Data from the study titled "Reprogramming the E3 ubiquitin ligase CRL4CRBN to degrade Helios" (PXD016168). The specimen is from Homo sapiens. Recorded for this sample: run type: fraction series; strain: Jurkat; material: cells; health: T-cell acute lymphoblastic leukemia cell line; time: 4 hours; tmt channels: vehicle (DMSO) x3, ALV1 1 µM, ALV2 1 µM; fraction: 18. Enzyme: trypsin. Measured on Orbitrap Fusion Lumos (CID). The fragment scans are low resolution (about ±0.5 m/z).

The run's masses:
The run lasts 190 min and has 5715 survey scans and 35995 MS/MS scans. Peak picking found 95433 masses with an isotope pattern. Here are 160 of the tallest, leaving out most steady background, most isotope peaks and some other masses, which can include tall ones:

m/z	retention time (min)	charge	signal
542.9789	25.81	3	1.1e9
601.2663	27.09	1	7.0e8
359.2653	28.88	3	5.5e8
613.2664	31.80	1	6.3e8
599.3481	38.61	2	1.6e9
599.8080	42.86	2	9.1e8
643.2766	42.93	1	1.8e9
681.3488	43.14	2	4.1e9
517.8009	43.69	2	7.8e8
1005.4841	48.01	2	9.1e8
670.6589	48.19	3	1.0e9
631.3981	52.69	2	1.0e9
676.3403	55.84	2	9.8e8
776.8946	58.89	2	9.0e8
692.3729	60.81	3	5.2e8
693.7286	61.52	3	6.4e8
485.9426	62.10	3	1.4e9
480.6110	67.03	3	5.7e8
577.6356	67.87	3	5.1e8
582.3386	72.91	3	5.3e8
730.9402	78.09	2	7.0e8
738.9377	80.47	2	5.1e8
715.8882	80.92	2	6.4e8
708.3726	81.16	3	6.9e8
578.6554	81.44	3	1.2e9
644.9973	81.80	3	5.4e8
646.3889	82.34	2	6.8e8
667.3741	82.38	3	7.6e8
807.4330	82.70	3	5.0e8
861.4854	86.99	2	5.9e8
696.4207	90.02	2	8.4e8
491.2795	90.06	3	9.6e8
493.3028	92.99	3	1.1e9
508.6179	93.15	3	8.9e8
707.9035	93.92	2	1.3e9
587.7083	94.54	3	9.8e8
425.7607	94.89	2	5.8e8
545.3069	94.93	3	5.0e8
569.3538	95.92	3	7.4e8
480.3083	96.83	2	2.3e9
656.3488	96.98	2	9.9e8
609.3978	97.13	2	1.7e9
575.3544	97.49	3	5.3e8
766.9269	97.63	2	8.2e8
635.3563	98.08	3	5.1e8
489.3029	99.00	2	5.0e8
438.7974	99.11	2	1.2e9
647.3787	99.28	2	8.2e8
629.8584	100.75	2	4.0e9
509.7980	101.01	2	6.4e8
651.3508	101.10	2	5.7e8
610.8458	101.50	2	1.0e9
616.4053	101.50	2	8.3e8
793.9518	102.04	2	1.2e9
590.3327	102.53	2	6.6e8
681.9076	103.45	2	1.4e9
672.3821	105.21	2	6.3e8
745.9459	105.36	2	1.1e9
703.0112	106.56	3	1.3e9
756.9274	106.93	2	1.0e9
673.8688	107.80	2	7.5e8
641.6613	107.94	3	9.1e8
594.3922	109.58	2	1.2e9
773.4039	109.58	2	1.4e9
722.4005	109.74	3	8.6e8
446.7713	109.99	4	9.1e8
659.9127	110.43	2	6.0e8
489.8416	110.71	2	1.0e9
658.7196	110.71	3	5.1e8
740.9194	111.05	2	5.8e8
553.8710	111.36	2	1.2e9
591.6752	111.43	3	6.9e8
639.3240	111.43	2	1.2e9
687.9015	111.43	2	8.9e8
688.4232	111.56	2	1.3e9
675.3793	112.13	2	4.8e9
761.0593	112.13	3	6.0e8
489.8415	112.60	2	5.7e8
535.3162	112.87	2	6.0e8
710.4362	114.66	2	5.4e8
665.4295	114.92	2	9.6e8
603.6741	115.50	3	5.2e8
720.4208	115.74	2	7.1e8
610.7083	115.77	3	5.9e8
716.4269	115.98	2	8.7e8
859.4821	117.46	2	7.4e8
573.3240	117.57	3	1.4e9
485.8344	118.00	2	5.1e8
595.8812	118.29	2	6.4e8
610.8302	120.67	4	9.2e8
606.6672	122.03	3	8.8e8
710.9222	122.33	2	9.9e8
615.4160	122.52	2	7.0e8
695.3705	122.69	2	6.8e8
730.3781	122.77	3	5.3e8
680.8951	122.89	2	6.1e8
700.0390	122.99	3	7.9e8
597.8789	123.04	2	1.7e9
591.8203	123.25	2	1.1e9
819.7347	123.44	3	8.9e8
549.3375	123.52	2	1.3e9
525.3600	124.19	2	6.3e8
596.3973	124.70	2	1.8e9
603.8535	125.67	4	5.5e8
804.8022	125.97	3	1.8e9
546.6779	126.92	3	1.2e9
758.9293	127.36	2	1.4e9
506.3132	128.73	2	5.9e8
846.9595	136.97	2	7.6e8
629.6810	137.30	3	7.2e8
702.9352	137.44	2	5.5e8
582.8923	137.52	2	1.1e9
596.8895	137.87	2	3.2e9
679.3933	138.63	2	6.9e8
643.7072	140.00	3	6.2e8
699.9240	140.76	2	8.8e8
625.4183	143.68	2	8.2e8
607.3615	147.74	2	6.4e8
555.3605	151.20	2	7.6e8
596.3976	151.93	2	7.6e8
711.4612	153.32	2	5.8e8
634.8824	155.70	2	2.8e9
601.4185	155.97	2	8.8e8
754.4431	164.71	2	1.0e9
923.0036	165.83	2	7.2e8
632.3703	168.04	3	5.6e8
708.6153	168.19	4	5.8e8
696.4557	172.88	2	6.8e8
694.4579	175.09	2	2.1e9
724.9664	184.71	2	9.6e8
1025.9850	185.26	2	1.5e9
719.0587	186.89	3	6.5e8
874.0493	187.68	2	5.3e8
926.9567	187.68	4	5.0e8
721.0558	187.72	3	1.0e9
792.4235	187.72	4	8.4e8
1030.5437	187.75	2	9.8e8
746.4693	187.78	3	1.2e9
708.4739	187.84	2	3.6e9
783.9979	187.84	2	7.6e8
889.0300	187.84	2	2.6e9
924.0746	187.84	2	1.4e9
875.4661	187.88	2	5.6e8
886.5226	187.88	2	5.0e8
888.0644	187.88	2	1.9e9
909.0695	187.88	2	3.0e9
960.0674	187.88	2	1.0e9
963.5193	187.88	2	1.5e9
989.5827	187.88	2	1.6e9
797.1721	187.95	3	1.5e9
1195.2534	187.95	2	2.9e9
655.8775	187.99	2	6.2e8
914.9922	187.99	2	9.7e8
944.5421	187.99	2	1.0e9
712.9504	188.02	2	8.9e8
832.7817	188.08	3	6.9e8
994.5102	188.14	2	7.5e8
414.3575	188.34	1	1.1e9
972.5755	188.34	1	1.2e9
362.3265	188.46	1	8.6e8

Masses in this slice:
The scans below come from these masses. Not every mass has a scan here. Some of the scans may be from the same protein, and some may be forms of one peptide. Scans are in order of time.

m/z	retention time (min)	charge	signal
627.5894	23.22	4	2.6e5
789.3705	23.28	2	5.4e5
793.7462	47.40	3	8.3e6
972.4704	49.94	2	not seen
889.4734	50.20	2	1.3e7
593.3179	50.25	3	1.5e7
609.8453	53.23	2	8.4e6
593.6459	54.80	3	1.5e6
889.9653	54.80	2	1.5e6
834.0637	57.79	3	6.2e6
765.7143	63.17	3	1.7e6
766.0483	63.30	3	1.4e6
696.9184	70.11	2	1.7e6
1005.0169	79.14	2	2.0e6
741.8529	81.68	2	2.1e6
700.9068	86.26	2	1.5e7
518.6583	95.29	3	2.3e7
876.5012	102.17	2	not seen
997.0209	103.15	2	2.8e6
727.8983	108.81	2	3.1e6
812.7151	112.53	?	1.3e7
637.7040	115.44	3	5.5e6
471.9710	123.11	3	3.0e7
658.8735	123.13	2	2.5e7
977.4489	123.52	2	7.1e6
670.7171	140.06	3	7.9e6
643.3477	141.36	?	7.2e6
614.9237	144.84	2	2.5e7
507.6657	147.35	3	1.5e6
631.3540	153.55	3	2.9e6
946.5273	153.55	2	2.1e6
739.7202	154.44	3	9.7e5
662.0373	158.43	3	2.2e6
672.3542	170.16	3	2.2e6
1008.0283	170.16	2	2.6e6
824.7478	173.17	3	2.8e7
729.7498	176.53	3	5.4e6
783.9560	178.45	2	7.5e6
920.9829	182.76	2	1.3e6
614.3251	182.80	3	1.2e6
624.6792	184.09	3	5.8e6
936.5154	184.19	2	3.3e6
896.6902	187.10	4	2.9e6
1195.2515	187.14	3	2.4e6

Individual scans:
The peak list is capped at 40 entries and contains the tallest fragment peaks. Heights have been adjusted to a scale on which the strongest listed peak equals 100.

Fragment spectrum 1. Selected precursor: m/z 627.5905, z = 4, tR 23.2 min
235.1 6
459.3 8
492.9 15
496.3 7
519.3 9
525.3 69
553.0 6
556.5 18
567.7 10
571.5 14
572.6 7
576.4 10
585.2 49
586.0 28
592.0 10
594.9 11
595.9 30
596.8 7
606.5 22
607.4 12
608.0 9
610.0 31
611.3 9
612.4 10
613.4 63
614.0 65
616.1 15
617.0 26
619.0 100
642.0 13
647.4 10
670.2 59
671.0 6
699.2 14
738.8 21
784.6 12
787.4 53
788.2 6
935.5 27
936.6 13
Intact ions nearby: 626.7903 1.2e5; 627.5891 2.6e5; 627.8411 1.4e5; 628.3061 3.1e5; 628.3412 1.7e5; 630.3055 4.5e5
Plausible peptides:
* [+229.1629]-SGTASGGSTPHLGGPGPGRPSSK[+229.1629] (strong)
Identified fragments: 492.9 = y13+++, 525.3 = y14+++, 556.5 = y9++, 576.4 = b11-H2O++, 585.2 = b11++, 613.4 = y11++, 642.0 = b12++, 647.4 = y4, 670.2 = y12++ or b13++, 699.2 = b14++, 738.8 = y13++ or b15-H2O++, 787.4 = y14++, 935.5 = b9, 936.6 = b9 13C

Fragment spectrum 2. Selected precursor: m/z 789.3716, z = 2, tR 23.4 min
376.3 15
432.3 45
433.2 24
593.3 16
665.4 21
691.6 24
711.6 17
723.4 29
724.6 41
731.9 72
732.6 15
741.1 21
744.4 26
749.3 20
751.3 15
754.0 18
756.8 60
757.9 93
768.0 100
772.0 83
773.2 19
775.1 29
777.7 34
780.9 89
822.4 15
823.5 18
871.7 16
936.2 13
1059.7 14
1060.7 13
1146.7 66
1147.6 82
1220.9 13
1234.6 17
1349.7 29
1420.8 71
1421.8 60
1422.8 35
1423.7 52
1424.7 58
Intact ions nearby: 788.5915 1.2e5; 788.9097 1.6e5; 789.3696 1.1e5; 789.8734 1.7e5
Plausible peptides:
* [+229.1629]-SDTC[+57.0215]EYC[+57.0215]GK[+229.1629] (very strong)
Identified fragments: 376.3 = y1, 432.3 = b2, 593.3 = y3, 665.4 = a4, 756.8 = y4, 822.4 = b5, 1146.7 = y7

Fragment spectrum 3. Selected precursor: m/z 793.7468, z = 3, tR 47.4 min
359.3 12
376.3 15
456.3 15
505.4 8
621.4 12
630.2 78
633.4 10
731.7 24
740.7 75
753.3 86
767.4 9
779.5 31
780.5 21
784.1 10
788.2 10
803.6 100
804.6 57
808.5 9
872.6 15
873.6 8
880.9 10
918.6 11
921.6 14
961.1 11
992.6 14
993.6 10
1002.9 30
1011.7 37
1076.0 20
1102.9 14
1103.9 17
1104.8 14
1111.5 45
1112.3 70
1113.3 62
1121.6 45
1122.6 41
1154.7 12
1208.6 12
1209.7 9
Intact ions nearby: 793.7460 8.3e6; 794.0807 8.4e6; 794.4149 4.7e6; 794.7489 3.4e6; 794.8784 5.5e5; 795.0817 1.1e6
Plausible peptides:
* [+229.1629]-ETC[+57.0215]STLAESPRN[+0.9840]GLQEK[+229.1629] (strong)
Identified fragments: 359.3 = b1, 376.3 = y1, 505.4 = y2, 630.2 = y9++, 633.4 = y3, 731.7 = b11++, 803.6 = y5, 804.6 = y5 13C, 808.5 = b5 or b13-H2O++, 880.9 = y14++, 918.6 = y6, 921.6 = b6, 992.6 = b7, 993.6 = b7 13C, 1002.9 = b16++, 1121.6 = b8, 1154.7 = y8-NH3, 1208.6 = b9, 1209.7 = b9 13C

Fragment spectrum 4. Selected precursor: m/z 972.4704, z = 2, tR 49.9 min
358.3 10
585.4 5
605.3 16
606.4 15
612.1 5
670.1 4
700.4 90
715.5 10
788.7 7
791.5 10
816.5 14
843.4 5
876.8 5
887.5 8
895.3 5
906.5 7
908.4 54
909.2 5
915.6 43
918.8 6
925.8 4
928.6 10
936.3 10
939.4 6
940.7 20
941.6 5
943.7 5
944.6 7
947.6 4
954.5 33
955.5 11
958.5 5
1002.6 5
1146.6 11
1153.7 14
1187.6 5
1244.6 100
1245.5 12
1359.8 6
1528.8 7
Plausible peptides: not identified

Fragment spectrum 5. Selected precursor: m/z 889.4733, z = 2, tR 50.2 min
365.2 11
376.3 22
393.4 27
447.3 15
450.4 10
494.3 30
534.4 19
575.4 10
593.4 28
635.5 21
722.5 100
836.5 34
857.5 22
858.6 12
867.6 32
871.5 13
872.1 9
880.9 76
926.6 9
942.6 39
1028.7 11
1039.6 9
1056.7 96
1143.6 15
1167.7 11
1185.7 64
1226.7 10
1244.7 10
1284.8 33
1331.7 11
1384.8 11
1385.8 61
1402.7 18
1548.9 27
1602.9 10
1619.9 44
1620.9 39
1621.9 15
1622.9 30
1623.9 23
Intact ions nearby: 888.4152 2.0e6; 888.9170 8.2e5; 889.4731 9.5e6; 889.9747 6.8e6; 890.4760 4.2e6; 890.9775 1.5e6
Plausible peptides:
* [+229.1629]-YTVENGYSTSAK[+229.1629] (very strong)
Identified fragments: 365.2 = a1, 376.3 = y1, 393.4 = b1, 447.3 = y2, 494.3 = b2, 534.4 = y3, 575.4 = b3-H2O, 593.4 = b3, 635.5 = y4, 722.5 = y5 or b4, 836.5 = b5, 880.9 = prec-H2O++, 942.6 = y7, 1028.7 = a7, 1039.6 = b7-NH3 or y8-NH3, 1056.7 = y8, 1143.6 = b8, 1167.7 = y9-H2O, 1185.7 = y9, 1226.7 = b9-H2O, 1244.7 = b9, 1284.8 = y10, 1331.7 = b10, 1384.8 = b11-H2O, 1385.8 = y11, 1402.7 = b11

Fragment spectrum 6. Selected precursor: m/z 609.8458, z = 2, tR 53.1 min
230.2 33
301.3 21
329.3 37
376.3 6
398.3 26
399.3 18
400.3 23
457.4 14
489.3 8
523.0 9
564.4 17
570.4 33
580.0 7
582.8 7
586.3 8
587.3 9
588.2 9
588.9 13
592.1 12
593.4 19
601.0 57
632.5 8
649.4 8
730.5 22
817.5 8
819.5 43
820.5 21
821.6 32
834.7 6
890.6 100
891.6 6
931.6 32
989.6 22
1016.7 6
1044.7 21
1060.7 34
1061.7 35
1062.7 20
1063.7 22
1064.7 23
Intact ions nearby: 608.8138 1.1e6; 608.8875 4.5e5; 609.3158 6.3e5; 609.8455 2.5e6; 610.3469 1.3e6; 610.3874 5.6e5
Plausible peptides:
* [+229.1629]-VAGLC[+57.0215]SNIR (very strong)
Identified fragments: 301.3 = a1, 329.3 = b1, 400.3 = b2, 457.4 = b3, 489.3 = y4, 570.4 = b4, 601.0 = prec-H2O++, 649.4 = y5, 730.5 = b5, 817.5 = b6, 819.5 = y7, 820.5 = y7 13C, 890.6 = y8, 891.6 = y8 13C, 931.6 = b7, 1016.7 = a8, 1044.7 = b8

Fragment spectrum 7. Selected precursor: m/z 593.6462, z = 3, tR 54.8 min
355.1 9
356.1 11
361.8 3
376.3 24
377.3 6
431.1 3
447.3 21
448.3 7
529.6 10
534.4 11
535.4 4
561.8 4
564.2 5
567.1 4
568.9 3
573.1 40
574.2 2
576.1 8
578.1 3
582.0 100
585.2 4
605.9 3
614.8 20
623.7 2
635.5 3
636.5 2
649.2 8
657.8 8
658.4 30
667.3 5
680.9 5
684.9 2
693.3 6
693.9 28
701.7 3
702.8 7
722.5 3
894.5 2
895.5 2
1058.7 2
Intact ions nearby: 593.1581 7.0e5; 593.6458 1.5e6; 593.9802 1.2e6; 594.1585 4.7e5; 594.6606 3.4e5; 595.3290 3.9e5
Relative to scan 5, the neutral mass is about 0.98 Da heavier. The peaks in common include that scan's y1, y2, y3 and y4.
Plausible peptides:
* [+229.1629]-YTVEN[+0.9840]GYSTSAK[+229.1629] (strong)
Identified fragments: 376.3 = y1, 377.3 = y1 13C, 447.3 = y2, 448.3 = y2 13C, 529.6 = y8++ or b7++, 534.4 = y3, 535.4 = y3 13C, 573.1 = b8++, 614.8 = b9-H2O++ or b9-NH3++, 635.5 = y4, 693.9 = y11++, 894.5 = b6

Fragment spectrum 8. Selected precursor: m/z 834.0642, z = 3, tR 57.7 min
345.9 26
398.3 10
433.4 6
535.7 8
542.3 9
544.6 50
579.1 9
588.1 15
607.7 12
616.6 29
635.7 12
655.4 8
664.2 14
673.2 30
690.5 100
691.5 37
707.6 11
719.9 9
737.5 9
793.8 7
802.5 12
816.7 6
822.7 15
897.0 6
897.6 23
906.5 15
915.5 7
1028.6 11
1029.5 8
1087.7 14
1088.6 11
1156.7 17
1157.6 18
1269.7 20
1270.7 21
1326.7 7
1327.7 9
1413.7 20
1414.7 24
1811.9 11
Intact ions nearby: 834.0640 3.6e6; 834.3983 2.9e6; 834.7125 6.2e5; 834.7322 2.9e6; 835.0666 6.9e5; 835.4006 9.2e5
Plausible peptides:
* NPGQTC[+57.0215]EQLQLGSPNGEPC[+57.0215]GK[+229.1629] (strong)
Identified fragments: 345.9 = y4++, 433.4 = y2, 544.6 = y8++, 579.1 = b10++, 588.1 = y9++, 616.6 = y10++, 635.7 = b11++, 664.2 = b12++ or y11-H2O++, 673.2 = y11++, 690.5 = y4, 691.5 = y4 13C, 707.6 = b13++, 793.8 = y13++, 802.5 = y5-NH3, 897.0 = b17-H2O++, 915.5 = b8, 1028.6 = b9, 1029.5 = b9 13C, 1087.7 = y8, 1088.6 = y8 13C, 1156.7 = b10, 1157.6 = y9-NH3, 1269.7 = b11, 1326.7 = b12, 1413.7 = b13

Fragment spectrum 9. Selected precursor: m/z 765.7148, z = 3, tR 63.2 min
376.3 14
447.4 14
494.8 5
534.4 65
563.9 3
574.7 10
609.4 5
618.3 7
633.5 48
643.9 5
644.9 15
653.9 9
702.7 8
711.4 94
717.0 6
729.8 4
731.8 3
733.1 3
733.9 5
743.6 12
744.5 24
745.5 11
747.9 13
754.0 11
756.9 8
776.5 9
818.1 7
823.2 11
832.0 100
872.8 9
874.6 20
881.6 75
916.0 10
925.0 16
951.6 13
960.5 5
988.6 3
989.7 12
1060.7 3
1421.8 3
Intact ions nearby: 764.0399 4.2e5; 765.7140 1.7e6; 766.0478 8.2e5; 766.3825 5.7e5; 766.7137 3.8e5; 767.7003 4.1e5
Plausible peptides:
* [+229.1629]-FC[+57.0215]AHENC[+57.0215]SADLQVSAK[+229.1629] (very strong)
Identified fragments: 376.3 = y1, 447.4 = y2, 494.8 = b6++, 534.4 = y3, 574.7 = y9++ or b7++, 609.4 = b8-H2O++, 618.3 = b8++, 633.5 = y4, 644.9 = b9-H2O++, 653.9 = b9++, 711.4 = y11++ or b10++, 744.5 = y5-NH3, 823.2 = b12-H2O++ or b12-NH3++, 832.0 = b12++, 872.8 = b13-H2O++ or b13-NH3++, 874.6 = y6, 881.6 = b13++, 916.0 = b14-H2O++, 925.0 = b14++, 988.6 = b6, 989.7 = y7, 1060.7 = y8, 1421.8 = y11

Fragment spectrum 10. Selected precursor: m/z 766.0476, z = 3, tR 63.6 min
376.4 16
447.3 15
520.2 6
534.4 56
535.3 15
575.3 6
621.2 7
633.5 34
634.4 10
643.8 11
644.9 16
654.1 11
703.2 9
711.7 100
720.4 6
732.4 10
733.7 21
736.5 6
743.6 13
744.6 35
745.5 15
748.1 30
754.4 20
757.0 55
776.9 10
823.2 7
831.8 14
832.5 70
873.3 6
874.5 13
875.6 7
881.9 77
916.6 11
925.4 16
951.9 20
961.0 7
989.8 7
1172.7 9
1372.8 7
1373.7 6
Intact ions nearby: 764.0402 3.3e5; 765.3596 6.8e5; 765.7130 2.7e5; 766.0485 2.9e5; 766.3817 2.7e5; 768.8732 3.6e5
Against scan 9, the neutral mass is about 1.00 Da heavier. Shared peaks include scan 9's b12++, b13++, b14++, y1, y2, y3, y4 and y7.
Plausible peptides:
* [+229.1629]-FC[+57.0215]AHEN[+0.9840]C[+57.0215]SADLQVSAK[+229.1629] (moderate)
* [+229.1629]-FC[+57.0215]AHENC[+57.0215]SADLQVSAK[+229.1629] isolated at M+1 (very weak)
Either deamidation, or the instrument picked a heavier isotope.
Identified fragments for the first candidate: 376.4 = y1, 447.3 = y2, 534.4 = y3, 535.3 = y3 13C, 575.3 = b7++, 633.5 = y4, 634.4 = y4 13C, 703.2 = y11-H2O++ or b10-H2O++, 711.7 = b10++ or y11++, 743.6 = y5-H2O, 744.6 = y5-NH3, 832.5 = b12++, 874.5 = y6 or b5, 881.9 = b13++, 916.6 = b14-H2O++, 925.4 = b14++, 989.8 = y7

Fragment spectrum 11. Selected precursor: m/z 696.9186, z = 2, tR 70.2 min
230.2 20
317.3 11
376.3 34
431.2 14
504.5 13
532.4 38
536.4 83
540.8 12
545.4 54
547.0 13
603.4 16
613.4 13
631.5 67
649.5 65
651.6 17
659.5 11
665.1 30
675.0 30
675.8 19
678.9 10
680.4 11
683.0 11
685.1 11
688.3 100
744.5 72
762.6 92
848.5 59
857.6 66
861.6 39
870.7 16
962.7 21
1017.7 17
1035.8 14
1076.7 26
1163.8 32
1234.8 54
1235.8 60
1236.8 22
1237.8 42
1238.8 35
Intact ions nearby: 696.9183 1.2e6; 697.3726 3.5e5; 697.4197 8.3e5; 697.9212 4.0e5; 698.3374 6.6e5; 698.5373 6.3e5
Plausible peptides:
* [+229.1629]-SNTVLIC[+57.0215]K[+229.1629] (very strong)
Identified fragments: 317.3 = b1, 376.3 = y1, 431.2 = b2, 504.5 = a3, 532.4 = b3, 536.4 = y2, 603.4 = a4, 613.4 = b4-H2O, 631.5 = b4 or y3-H2O, 649.5 = y3, 688.3 = prec-H2O++, 744.5 = b5, 762.6 = y4, 857.6 = b6, 861.6 = y5, 962.7 = y6, 1017.7 = b7, 1076.7 = y7

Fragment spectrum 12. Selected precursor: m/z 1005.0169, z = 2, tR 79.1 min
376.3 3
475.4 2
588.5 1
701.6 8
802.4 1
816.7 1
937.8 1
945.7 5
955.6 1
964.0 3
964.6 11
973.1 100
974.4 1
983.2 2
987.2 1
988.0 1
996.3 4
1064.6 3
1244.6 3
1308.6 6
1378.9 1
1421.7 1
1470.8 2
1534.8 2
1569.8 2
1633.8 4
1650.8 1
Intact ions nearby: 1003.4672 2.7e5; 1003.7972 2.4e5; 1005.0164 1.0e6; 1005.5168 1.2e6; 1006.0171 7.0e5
Plausible peptides:
* [+229.1629]-ENGTGNM[+15.9949]DEDLLVK[+229.1629] (very strong)
Identified fragments: 376.3 = y1, 475.4 = y2, 588.5 = y3, 701.6 = y4, 816.7 = y5, 945.7 = y6, 996.3 = prec-H2O++, 1064.6 = b8, 1308.6 = b10, 1421.7 = b11, 1534.8 = b12, 1633.8 = b13

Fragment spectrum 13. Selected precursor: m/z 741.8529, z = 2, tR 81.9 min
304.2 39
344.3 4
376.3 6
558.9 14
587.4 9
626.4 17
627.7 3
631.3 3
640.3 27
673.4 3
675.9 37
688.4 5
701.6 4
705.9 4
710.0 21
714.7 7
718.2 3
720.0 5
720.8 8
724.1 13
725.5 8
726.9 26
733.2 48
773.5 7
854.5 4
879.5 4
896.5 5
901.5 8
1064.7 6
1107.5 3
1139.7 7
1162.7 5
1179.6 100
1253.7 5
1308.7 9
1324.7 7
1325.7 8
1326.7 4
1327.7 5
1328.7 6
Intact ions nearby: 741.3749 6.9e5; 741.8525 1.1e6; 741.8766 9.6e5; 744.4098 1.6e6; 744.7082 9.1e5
Plausible peptides:
* [+229.1629]-NGWWQYDER (very strong)
Identified fragments: 304.2 = y2, 344.3 = b1, 587.4 = b3, 733.2 = prec-H2O++, 773.5 = b4, 879.5 = y6-NH3, 896.5 = y6, 901.5 = b5, 1064.7 = b6, 1139.7 = y8, 1162.7 = b7-NH3, 1179.6 = b7, 1308.7 = b8

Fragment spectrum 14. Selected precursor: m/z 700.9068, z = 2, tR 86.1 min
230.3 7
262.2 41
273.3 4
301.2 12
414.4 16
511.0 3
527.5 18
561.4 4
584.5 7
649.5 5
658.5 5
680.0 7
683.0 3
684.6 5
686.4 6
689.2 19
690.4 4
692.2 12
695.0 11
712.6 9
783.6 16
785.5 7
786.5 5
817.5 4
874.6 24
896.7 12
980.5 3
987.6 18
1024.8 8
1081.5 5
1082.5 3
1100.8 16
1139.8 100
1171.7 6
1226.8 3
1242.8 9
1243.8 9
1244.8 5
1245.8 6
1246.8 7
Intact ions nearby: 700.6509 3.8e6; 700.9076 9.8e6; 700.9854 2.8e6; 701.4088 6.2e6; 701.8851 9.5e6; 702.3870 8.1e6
Plausible peptides:
* [+229.1629]-ALLGQALQDSR (very strong)
Identified fragments: 262.2 = y2, 273.3 = a1, 301.2 = b1, 414.4 = b2, 527.5 = b3, 584.5 = b4, 684.6 = a5, 692.2 = prec-H2O++, 712.6 = b5, 783.6 = b6, 817.5 = y7, 874.6 = y8, 896.7 = b7, 987.6 = y9, 1024.8 = b8, 1100.8 = y10, 1139.8 = b9, 1226.8 = b10

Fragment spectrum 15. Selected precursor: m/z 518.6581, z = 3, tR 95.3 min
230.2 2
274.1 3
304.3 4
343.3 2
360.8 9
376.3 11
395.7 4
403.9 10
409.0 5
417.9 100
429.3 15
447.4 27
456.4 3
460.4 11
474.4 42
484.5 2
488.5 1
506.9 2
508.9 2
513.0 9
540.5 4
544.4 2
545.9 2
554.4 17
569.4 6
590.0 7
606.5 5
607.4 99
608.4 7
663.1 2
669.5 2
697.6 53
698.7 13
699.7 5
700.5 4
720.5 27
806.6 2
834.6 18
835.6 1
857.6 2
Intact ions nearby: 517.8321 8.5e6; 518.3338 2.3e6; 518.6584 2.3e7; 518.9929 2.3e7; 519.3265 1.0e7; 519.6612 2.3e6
Plausible peptides:
* [+229.1629]-ILLQHIC[+57.0215]AK[+229.1629] (very strong)
Identified fragments: 304.3 = y3++, 343.3 = b1, 360.8 = y4++, 376.3 = y1, 409.0 = b5-H2O++, 417.9 = b5++, 429.3 = y5++ or y2-H2O, 447.4 = y2, 456.4 = b2, 474.4 = b6++, 513.0 = prec-H2O+++, 554.4 = b7++, 569.4 = b3, 590.0 = b8++, 606.5 = y8++, 607.4 = y3, 608.4 = y3 13C, 697.6 = b4, 698.7 = b4 13C, 720.5 = y4, 834.6 = b5, 835.6 = b5 13C, 857.6 = y5

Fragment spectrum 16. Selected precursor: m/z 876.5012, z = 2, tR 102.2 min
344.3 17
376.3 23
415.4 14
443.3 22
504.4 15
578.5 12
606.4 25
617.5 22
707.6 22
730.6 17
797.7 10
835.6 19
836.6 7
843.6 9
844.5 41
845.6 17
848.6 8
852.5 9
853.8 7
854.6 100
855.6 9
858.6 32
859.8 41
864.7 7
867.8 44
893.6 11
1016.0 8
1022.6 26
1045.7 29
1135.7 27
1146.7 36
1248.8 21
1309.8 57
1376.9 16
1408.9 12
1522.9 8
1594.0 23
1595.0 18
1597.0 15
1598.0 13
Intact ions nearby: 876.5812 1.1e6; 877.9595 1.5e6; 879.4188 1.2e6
Plausible peptides:
* [+229.1629]-NVYTGEEILQK[+229.1629] (very strong)
Identified fragments: 344.3 = b1, 376.3 = y1, 415.4 = a2, 443.3 = b2, 504.4 = y2, 578.5 = a3, 606.4 = b3, 617.5 = y3, 707.6 = b4, 730.6 = y4, 859.8 = y5, 867.8 = prec-H2O++, 893.6 = b6, 1022.6 = b7, 1045.7 = y7, 1135.7 = b8, 1146.7 = y8, 1248.8 = b9, 1309.8 = y9, 1376.9 = b10, 1408.9 = y10

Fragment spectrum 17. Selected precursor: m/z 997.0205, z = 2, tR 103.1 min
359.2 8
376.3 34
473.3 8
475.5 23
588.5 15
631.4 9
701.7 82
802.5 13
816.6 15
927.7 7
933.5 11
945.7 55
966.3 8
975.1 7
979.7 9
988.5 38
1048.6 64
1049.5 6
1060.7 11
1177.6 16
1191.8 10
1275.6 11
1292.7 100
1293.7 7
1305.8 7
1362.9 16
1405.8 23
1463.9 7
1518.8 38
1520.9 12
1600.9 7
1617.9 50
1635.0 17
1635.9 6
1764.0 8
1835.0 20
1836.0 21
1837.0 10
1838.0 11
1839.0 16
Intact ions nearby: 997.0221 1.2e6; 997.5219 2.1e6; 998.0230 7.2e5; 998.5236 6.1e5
Compared with scan 12, this peptide measures about 15.99 Da lighter. Shared peaks include scan 12's y1, y2, y3, y4, y5 and y6. Moved by the same mass: that scan's b8 to 1048.6, b10 to 1292.7, b11 to 1405.8, b12 to 1518.8, b13 to 1617.9.
Plausible peptides:
* [+229.1629]-ENGTGNMDEDLLVK[+229.1629] (very strong)
Identified fragments: 359.2 = b1, 376.3 = y1, 473.3 = b2, 475.5 = y2, 588.5 = y3, 631.4 = b4, 701.7 = y4, 802.5 = b6, 816.6 = y5, 927.7 = y6-H2O, 933.5 = b7, 945.7 = y6, 988.5 = prec-H2O++, 1048.6 = b8, 1049.5 = b8 13C, 1060.7 = y7, 1177.6 = b9, 1191.8 = y8, 1275.6 = b10-NH3, 1292.7 = b10, 1293.7 = b10 13C, 1305.8 = y9, 1362.9 = y10, 1405.8 = b11, 1463.9 = y11, 1518.8 = b12, 1520.9 = y12, 1600.9 = b13-NH3, 1617.9 = b13, 1635.0 = y13, 1635.9 = y13 13C

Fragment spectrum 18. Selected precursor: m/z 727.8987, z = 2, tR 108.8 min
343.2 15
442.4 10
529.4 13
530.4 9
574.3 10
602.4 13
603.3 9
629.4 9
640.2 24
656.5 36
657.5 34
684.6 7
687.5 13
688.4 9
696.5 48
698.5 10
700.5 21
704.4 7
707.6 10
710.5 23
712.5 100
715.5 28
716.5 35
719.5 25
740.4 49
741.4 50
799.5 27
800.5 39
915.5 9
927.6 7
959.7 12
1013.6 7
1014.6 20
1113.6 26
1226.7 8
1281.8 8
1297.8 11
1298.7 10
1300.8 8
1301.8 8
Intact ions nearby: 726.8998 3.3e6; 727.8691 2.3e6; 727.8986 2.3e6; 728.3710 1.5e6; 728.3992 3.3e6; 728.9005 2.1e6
Plausible peptides:
* [+229.1629]-LVVDVSGSMYR (strong)
Identified fragments: 343.2 = b1, 442.4 = b2, 656.5 = b4, 700.5 = y6, 799.5 = y7, 1013.6 = y9

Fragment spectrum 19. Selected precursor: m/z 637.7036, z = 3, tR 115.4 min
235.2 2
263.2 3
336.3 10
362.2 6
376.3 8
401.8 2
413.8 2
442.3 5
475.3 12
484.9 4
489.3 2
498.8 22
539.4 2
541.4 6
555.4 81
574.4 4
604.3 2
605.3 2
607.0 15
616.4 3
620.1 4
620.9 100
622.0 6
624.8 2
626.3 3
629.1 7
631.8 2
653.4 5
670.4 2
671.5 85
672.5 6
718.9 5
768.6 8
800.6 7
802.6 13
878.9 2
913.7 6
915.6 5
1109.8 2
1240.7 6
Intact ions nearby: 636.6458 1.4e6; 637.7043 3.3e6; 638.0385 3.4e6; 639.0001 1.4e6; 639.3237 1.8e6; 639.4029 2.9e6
Plausible peptides:
* [+229.1629]-QAMHEGLLMPVVK[+229.1629] (very strong)
Identified fragments: 336.3 = y4++, 376.3 = y1, 401.8 = y5++, 442.3 = b6++, 475.3 = y2, 498.8 = b7++, 555.4 = b8++, 574.4 = y3, 620.9 = b9++, 653.4 = y4-H2O, 671.5 = y4, 672.5 = y4 13C, 718.9 = b11++, 768.6 = b12++, 802.6 = y5, 915.6 = y6, 1109.8 = b8, 1240.7 = b9

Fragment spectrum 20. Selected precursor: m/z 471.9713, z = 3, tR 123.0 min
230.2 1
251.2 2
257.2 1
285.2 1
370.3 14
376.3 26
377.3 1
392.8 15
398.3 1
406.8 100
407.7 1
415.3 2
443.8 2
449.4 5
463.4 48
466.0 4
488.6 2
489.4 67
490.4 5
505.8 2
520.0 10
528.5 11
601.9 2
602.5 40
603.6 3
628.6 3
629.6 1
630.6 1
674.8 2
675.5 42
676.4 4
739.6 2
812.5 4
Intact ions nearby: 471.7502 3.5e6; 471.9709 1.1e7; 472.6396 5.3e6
Plausible peptides:
* [+229.1629]-NAIFHLLK[+229.1629] (very strong)
Identified fragments: 370.3 = y4++, 376.3 = y1, 377.3 = y1 13C, 406.8 = b5++, 443.8 = y5++, 463.4 = b6++, 489.4 = y2, 490.4 = y2 13C, 520.0 = b7++, 528.5 = b3, 602.5 = y3, 603.6 = y3 13C, 675.5 = b4, 676.4 = b4 13C, 739.6 = y4, 812.5 = b5

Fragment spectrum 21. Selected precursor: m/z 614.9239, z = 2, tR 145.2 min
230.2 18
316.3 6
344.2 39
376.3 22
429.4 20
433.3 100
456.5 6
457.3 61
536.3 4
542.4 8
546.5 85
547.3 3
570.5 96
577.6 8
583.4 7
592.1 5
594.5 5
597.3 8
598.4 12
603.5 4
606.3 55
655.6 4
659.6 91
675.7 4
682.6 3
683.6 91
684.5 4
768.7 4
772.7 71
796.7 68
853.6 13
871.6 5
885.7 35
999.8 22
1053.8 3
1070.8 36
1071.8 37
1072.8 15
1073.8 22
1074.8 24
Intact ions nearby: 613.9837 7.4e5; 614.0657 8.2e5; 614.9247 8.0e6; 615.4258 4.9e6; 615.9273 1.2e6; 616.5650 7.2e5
Plausible peptides:
* [+229.1629]-NLLLLGK[+229.1629] (strong)
* [+229.1629]-NLLILGK[+229.1629] (very weak)
The sequence fits with Ile and with Leu.
Identified fragments for the first candidate: 316.3 = a1, 344.2 = b1, 376.3 = y1, 429.4 = a2, 433.3 = y2, 457.3 = b2, 542.4 = a3, 546.5 = y3, 547.3 = y3 13C, 570.5 = b3, 606.3 = prec-H2O++, 655.6 = a4, 659.6 = y4, 683.6 = b4, 684.5 = b4 13C, 768.7 = a5, 772.7 = y5, 796.7 = b5, 853.6 = b6, 885.7 = y6

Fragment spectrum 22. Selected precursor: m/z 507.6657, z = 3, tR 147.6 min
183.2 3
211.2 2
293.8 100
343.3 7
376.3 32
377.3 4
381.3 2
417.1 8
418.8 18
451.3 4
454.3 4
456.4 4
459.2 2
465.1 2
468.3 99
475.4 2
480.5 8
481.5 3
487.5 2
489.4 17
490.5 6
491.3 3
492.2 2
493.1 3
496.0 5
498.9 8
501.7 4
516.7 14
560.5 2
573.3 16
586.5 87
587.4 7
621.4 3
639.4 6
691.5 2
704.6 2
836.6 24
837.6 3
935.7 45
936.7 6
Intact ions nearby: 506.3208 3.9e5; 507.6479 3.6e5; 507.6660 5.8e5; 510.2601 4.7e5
Plausible peptides:
* [+229.1629]-ILPPGEVPLK[+229.1629] (very strong)
Identified fragments: 293.8 = y3++, 343.3 = b1, 376.3 = y1, 377.3 = y1 13C, 418.8 = b6++, 456.4 = b2, 468.3 = b7++, 489.4 = y2, 490.5 = y2 13C, 516.7 = b8++, 573.3 = b9++, 586.5 = y3, 587.4 = y3 13C, 836.6 = b6, 837.6 = b6 13C, 935.7 = b7, 936.7 = b7 13C

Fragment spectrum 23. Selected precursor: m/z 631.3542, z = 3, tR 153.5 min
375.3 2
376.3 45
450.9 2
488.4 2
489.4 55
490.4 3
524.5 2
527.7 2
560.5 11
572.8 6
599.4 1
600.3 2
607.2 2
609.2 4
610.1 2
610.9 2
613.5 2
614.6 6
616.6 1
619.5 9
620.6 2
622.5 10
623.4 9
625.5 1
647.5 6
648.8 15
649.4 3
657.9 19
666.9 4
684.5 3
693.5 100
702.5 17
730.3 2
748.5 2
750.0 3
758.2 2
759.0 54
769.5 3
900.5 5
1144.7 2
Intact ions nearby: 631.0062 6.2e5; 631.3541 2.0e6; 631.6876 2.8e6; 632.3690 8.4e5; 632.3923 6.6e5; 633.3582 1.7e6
Plausible peptides:
* [+229.1629]-PSILEMDETSALK[+229.1629] (very strong)
Identified fragments: 376.3 = y1, 489.4 = y2, 490.4 = y2 13C, 560.5 = y3, 572.8 = b8++, 614.6 = b9-H2O++, 622.5 = b4-H2O, 647.5 = y4, 657.9 = b10-H2O++, 666.9 = b10++, 693.5 = b11-H2O++, 702.5 = b11++, 748.5 = y5, 750.0 = b12-H2O++, 759.0 = b12++, 769.5 = b5, 900.5 = b6, 1144.7 = b8

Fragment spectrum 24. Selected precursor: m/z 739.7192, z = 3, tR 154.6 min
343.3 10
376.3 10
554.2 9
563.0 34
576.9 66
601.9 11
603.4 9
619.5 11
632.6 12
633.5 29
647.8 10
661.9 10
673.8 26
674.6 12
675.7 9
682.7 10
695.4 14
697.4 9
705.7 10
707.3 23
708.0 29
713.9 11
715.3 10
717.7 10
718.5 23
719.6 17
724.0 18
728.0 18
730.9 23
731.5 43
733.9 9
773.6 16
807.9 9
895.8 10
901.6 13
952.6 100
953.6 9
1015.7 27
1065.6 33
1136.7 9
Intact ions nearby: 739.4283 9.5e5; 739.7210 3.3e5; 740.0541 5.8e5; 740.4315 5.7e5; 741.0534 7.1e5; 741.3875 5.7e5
Plausible peptides:
* [+229.1629]-MIEAVQNHIGSLNWGYR (very strong)
Identified fragments: 576.9 = b8++, 601.9 = y10++, 603.4 = b3, 633.5 = b9++, 661.9 = b10++, 695.4 = y5, 705.7 = b11++, 713.9 = y12-H2O++, 733.9 = prec-H2O+++, 773.6 = b5, 807.9 = y14++, 901.6 = b6, 952.6 = y8, 953.6 = y8 13C, 1015.7 = b7, 1065.6 = y9

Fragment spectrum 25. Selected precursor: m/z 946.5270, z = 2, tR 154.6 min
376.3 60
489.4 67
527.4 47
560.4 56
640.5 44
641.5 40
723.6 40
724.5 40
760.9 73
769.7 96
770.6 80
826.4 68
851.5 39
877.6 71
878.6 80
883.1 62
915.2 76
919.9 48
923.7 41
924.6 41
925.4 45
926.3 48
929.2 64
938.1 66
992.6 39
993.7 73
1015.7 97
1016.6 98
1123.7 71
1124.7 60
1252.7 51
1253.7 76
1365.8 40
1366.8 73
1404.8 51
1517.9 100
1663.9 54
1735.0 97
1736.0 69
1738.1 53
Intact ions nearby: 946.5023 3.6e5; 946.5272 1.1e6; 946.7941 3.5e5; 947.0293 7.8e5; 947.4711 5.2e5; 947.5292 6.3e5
Same neutral mass as scan 23, in a different charge state. The peaks in common include that scan's b5, y1, y2 and y3.
Plausible peptides:
* [+229.1629]-PSILEMDETSALK[+229.1629] (very strong)
Identified fragments: 376.3 = y1, 489.4 = y2, 527.4 = b3, 560.4 = y3, 640.5 = b4, 769.7 = b5, 877.6 = y6, 992.6 = y7, 1015.7 = b7, 1123.7 = y8, 1124.7 = y8 13C, 1252.7 = y9, 1365.8 = y10

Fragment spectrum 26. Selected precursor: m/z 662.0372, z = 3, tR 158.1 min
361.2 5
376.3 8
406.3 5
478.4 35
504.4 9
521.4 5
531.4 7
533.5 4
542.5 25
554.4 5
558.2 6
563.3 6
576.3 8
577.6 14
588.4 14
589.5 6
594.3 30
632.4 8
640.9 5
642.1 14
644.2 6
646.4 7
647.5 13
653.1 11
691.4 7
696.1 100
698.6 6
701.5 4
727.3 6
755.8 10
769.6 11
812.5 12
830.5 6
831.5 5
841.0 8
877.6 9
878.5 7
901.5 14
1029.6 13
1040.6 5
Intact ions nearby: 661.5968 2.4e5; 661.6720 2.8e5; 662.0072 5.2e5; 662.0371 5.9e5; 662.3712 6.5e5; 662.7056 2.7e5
Plausible peptides:
* STEEFPPLQPILQQK[+229.1629] (very strong)
Identified fragments: 376.3 = y1, 478.4 = y6++, 504.4 = y2, 542.5 = y7++, 576.3 = b5-H2O, 594.3 = b5, 632.4 = y3, 647.5 = y9++, 691.4 = b6, 696.1 = y10++, 769.6 = y11++, 901.5 = b8, 1029.6 = b9

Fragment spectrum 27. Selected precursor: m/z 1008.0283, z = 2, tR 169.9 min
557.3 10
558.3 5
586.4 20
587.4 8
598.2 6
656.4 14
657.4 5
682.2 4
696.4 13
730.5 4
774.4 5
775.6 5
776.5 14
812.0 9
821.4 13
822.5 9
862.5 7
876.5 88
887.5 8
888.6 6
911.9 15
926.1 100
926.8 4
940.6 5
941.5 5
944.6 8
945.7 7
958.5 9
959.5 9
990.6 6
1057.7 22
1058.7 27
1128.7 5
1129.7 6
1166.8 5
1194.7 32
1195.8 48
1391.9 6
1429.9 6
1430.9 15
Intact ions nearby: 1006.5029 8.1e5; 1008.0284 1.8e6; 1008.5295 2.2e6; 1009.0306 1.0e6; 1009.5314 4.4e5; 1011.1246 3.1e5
Plausible peptides:
* [+229.1629]-QLDSTIGIHPVC[+57.0215]AEVF (strong)
Identified fragments: 586.4 = b3, 587.4 = b3 13C, 656.4 = b4-NH3, 657.4 = b4-NH3 13C, 774.4 = b5, 821.4 = y7, 887.5 = b6, 940.6 = y8-H2O, 944.6 = b7, 958.5 = y8, 1057.7 = b8, 1128.7 = y10, 1166.8 = a9, 1194.7 = b9, 1429.9 = y13

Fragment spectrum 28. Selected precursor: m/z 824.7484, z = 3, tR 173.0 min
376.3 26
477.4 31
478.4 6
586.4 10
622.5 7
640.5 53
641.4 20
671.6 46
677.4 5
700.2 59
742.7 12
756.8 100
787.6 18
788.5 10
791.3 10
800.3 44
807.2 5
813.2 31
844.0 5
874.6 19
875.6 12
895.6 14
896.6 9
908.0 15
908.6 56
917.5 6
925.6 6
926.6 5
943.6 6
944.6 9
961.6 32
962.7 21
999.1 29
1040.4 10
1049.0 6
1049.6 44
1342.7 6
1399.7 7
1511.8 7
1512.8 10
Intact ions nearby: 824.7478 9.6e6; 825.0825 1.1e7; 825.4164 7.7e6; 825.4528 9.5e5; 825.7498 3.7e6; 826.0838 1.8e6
Plausible peptides:
* [+229.1629]-FGENFASC[+57.0215]QAGISSFYTK[+229.1629] (very strong)
Identified fragments: 376.3 = y1, 477.4 = y2, 478.4 = y2 13C, 622.5 = y3-H2O, 640.5 = y3, 641.4 = y3 13C, 671.6 = b10++, 677.4 = b4, 700.2 = b11++, 756.8 = b12++, 787.6 = y4, 788.5 = y4 13C, 791.3 = b13-H2O++, 800.3 = b13++, 874.6 = y5, 875.6 = y5 13C, 895.6 = b6, 896.6 = b6 13C, 908.0 = b15-H2O++, 943.6 = y6-H2O, 944.6 = y6-NH3, 961.6 = y6, 962.7 = y6 13C, 1040.4 = b17-H2O++ or y17-NH3++, 1511.8 = b12

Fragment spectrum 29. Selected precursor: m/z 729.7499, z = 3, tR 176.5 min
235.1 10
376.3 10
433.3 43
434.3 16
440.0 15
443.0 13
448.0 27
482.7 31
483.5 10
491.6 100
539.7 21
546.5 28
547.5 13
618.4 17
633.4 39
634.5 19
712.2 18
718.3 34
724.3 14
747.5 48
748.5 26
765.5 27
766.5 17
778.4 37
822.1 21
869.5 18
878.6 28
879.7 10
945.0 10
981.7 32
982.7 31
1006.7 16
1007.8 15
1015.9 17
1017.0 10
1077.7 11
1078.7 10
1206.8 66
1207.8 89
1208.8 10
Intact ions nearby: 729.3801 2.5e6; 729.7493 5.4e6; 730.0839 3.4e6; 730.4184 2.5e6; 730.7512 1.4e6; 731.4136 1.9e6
Plausible peptides:
* [+229.1629]-LFQFLQAEPHNSLGK[+229.1629] (very strong)
Identified fragments: 376.3 = y1, 433.3 = y2, 434.3 = y2 13C, 440.0 = b5++, 443.0 = y6++, 491.6 = y7++, 539.7 = b7++, 546.5 = y3, 547.5 = y3 13C, 618.4 = b3, 633.4 = y4, 634.5 = y4 13C, 712.2 = y11++ or b10-H2O++, 747.5 = y5, 765.5 = b4, 766.5 = b4 13C, 778.4 = b11++, 878.6 = b5, 879.7 = b5 13C, 981.7 = y7, 1006.7 = b6, 1077.7 = b7, 1078.7 = b7 13C, 1206.8 = b8

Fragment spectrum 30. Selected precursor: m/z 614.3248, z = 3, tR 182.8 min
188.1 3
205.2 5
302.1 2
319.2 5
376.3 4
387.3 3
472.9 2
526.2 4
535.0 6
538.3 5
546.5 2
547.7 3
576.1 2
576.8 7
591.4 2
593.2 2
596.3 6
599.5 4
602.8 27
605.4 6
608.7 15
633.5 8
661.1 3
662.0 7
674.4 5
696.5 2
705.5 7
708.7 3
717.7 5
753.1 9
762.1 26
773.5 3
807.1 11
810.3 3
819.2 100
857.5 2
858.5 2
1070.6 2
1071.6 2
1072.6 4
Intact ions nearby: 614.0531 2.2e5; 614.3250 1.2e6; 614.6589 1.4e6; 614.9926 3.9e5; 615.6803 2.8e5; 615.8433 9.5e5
Relative to scan 24, this peptide measures about 376.18 Da lighter. The peaks in common include scan 24's b5, b8++, b9++, b10++ and b11++. Moved by the same mass: scan 24's y5 to 319.2 (y2 here).
Plausible peptides:
* [+229.1629]-MIEAVQNHIGSLNW (very strong)
Identified fragments: 205.2 = y1, 319.2 = y2, 535.0 = y9++, 576.8 = b8++, 608.7 = prec-H2O+++, 633.5 = b9++, 662.0 = b10++, 674.4 = b4, 705.5 = b11++, 753.1 = b12-H2O++, 762.1 = b12++, 773.5 = b5, 819.2 = b13++

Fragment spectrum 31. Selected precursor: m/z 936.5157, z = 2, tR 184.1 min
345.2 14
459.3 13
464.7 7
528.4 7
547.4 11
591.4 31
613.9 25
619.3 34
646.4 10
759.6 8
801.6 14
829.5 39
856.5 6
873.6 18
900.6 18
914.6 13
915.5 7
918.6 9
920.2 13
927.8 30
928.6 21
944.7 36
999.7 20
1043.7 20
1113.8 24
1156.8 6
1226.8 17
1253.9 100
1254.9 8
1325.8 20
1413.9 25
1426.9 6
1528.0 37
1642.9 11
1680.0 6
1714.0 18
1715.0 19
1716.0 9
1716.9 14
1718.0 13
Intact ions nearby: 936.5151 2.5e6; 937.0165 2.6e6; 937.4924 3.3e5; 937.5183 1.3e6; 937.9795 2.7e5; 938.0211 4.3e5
Plausible peptides:
* [+229.1629]-DNC[+57.0215]PLVANLVTASLR (very strong)
Identified fragments: 345.2 = b1, 459.3 = b2, 547.4 = y5, 591.4 = a3, 619.3 = b3, 646.4 = y6, 759.6 = y7, 801.6 = a5, 829.5 = b5, 856.5 = y8-NH3, 873.6 = y8, 900.6 = a6, 927.8 = prec-H2O++, 928.6 = b6, 944.7 = y9, 999.7 = b7, 1043.7 = y10, 1113.8 = b8, 1156.8 = y11, 1226.8 = b9, 1253.9 = y12, 1254.9 = y12 13C, 1325.8 = b10, 1413.9 = y13, 1426.9 = b11, 1528.0 = y14, 1680.0 = b14-H2O

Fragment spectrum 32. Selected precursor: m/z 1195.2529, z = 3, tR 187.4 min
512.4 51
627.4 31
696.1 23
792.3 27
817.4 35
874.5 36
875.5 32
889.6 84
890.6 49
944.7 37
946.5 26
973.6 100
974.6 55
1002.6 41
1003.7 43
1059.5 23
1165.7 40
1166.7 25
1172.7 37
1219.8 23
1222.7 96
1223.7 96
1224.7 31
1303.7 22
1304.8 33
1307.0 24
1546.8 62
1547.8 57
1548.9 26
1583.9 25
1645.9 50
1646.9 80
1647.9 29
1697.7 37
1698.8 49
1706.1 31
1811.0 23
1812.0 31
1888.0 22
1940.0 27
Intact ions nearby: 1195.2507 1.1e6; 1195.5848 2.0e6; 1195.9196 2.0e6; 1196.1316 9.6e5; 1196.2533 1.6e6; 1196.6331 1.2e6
Plausible peptides:
* [+229.1629]-QINC[+57.0215]EVTDNSGVVQLDC[+57.0215]SIGYIYVDHLSR (very strong)
Identified fragments: 512.4 = y4, 627.4 = y5, 696.1 = b10++, 792.3 = y13++, 874.5 = b5, 889.6 = y7, 890.6 = y7 13C, 973.6 = b6, 974.6 = b6 13C, 1002.6 = y8, 1165.7 = y9, 1166.7 = y9 13C, 1172.7 = b19-H2O++, 1222.7 = y10, 1303.7 = b9, 1546.8 = b12, 1547.8 = b12 13C, 1645.9 = b13, 1811.0 = y15, 1812.0 = y15 13C

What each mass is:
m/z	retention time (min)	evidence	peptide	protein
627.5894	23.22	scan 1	[+229.1629]-SGTASGGSTPHLGGPGPGRPSSK[+229.1629]	BCL11B
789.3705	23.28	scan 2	[+229.1629]-SDTC[+57.0215]EYC[+57.0215]GK[+229.1629]	BCL11B (or a close relative)
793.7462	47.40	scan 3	[+229.1629]-ETC[+57.0215]STLAESPRN[+0.9840]GLQEK[+229.1629]	EDC4
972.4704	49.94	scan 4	unassigned	-
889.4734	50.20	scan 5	[+229.1629]-YTVENGYSTSAK[+229.1629]	POLD1
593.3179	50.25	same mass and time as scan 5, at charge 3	[+229.1629]-YTVENGYSTSAK[+229.1629]	POLD1
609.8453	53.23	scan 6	[+229.1629]-VAGLC[+57.0215]SNIR	POLD1
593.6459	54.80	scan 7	[+229.1629]-YTVEN[+0.9840]GYSTSAK[+229.1629]	POLD1
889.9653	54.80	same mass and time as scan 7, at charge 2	[+229.1629]-YTVEN[+0.9840]GYSTSAK[+229.1629]	POLD1
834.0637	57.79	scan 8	NPGQTC[+57.0215]EQLQLGSPNGEPC[+57.0215]GK[+229.1629]	ITGA4
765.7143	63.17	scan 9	[+229.1629]-FC[+57.0215]AHENC[+57.0215]SADLQVSAK[+229.1629]	ITGA4
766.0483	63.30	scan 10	[+229.1629]-FC[+57.0215]AHEN[+0.9840]C[+57.0215]SADLQVSAK[+229.1629] (uncertain)	ITGA4
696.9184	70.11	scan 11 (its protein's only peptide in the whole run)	[+229.1629]-SNTVLIC[+57.0215]K[+229.1629]	PAXIP1 (rests on one peptide)
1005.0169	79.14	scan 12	[+229.1629]-ENGTGNM[+15.9949]DEDLLVK[+229.1629]	NCAPD3
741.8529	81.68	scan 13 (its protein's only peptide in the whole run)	[+229.1629]-NGWWQYDER	RNF146 (rests on one peptide)
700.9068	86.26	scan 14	[+229.1629]-ALLGQALQDSR	TXNRD1
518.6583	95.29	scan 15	[+229.1629]-ILLQHIC[+57.0215]AK[+229.1629]	NCAPD3
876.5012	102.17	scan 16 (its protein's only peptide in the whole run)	[+229.1629]-NVYTGEEILQK[+229.1629]	FLT1 (rests on one peptide)
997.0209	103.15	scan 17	[+229.1629]-ENGTGNMDEDLLVK[+229.1629]	NCAPD3
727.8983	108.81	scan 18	[+229.1629]-LVVDVSGSMYR	VWA8
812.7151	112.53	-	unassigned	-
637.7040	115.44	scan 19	[+229.1629]-QAMHEGLLMPVVK[+229.1629]	POLD1
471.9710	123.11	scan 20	[+229.1629]-NAIFHLLK[+229.1629]	NCAPD3
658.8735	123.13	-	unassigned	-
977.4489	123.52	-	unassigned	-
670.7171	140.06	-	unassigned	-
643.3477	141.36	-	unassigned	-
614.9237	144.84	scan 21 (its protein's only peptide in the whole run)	[+229.1629]-NLLLLGK[+229.1629]	RMDN1 (or a close relative) (rests on one peptide)
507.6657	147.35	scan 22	[+229.1629]-ILPPGEVPLK[+229.1629]	VWA8
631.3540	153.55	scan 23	[+229.1629]-PSILEMDETSALK[+229.1629]	ITGA4
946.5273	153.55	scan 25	[+229.1629]-PSILEMDETSALK[+229.1629]	ITGA4
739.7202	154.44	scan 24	[+229.1629]-MIEAVQNHIGSLNWGYR	TXNRD1
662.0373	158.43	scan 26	STEEFPPLQPILQQK[+229.1629]	ITGA4
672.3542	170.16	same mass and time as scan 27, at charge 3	[+229.1629]-QLDSTIGIHPVC[+57.0215]AEVF	TXNRD1
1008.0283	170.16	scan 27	[+229.1629]-QLDSTIGIHPVC[+57.0215]AEVF	TXNRD1
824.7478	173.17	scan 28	[+229.1629]-FGENFASC[+57.0215]QAGISSFYTK[+229.1629]	ITGA4
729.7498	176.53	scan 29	[+229.1629]-LFQFLQAEPHNSLGK[+229.1629]	EDC4
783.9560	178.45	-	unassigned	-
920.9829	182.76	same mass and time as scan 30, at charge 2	[+229.1629]-MIEAVQNHIGSLNW	TXNRD1
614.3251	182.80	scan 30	[+229.1629]-MIEAVQNHIGSLNW	TXNRD1
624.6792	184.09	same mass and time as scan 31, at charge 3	[+229.1629]-DNC[+57.0215]PLVANLVTASLR	POLD1
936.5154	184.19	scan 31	[+229.1629]-DNC[+57.0215]PLVANLVTASLR	POLD1
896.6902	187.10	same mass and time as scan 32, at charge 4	[+229.1629]-QINC[+57.0215]EVTDNSGVVQLDC[+57.0215]SIGYIYVDHLSR	ITGA4
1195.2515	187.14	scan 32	[+229.1629]-QINC[+57.0215]EVTDNSGVVQLDC[+57.0215]SIGYIYVDHLSR	ITGA4

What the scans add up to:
- Scans 1 and 2: 2 peptides of B-cell lymphoma/leukemia 11B (BCL11B, Q9C0K0). These scans cover residues 768-790 and 795-803 of its 894 residues. 1 of the peptides could also come from a close relative.
- Scans 3 and 29: 2 peptides of Enhancer of mRNA-decapping protein 4 (EDC4, Q6P2E9). These scans cover residues 836-852 and 1369-1383 of its 1401 residues.
- Scans 5, 6, 7, 19 and 31: 4 peptides of DNA polymerase delta catalytic subunit (POLD1, P28340). These scans cover residues 424-432, 562-574, 739-750 and 835-849 of its 1107 residues.
- Scans 8, 9, 10, 23, 25, 26, 28 and 32: 6 peptides of Integrin alpha-4 (ITGA4, P13612). These scans cover residues 96-116, 191-208, 592-606, 621-636, 695-723 and 923-935 of its 1032 residues.
- Scans 12, 15, 17 and 20: 3 peptides of Condensin-2 complex subunit D3 (NCAPD3, P42695). These scans cover residues 214-221, 355-363 and 842-855 of its 1498 residues.
- Scans 14, 24, 27 and 30: 4 peptides of Thioredoxin reductase 1, cytoplasmic (TXNRD1, Q16881). These scans cover residues 224-234, 251-267 and 614-629 of its 649 residues.
- Scans 18 and 22: 2 peptides of von Willebrand factor A domain-containing protein 8 (VWA8, A3KMH1). These scans cover residues 1428-1437 and 1717-1727 of its 1905 residues.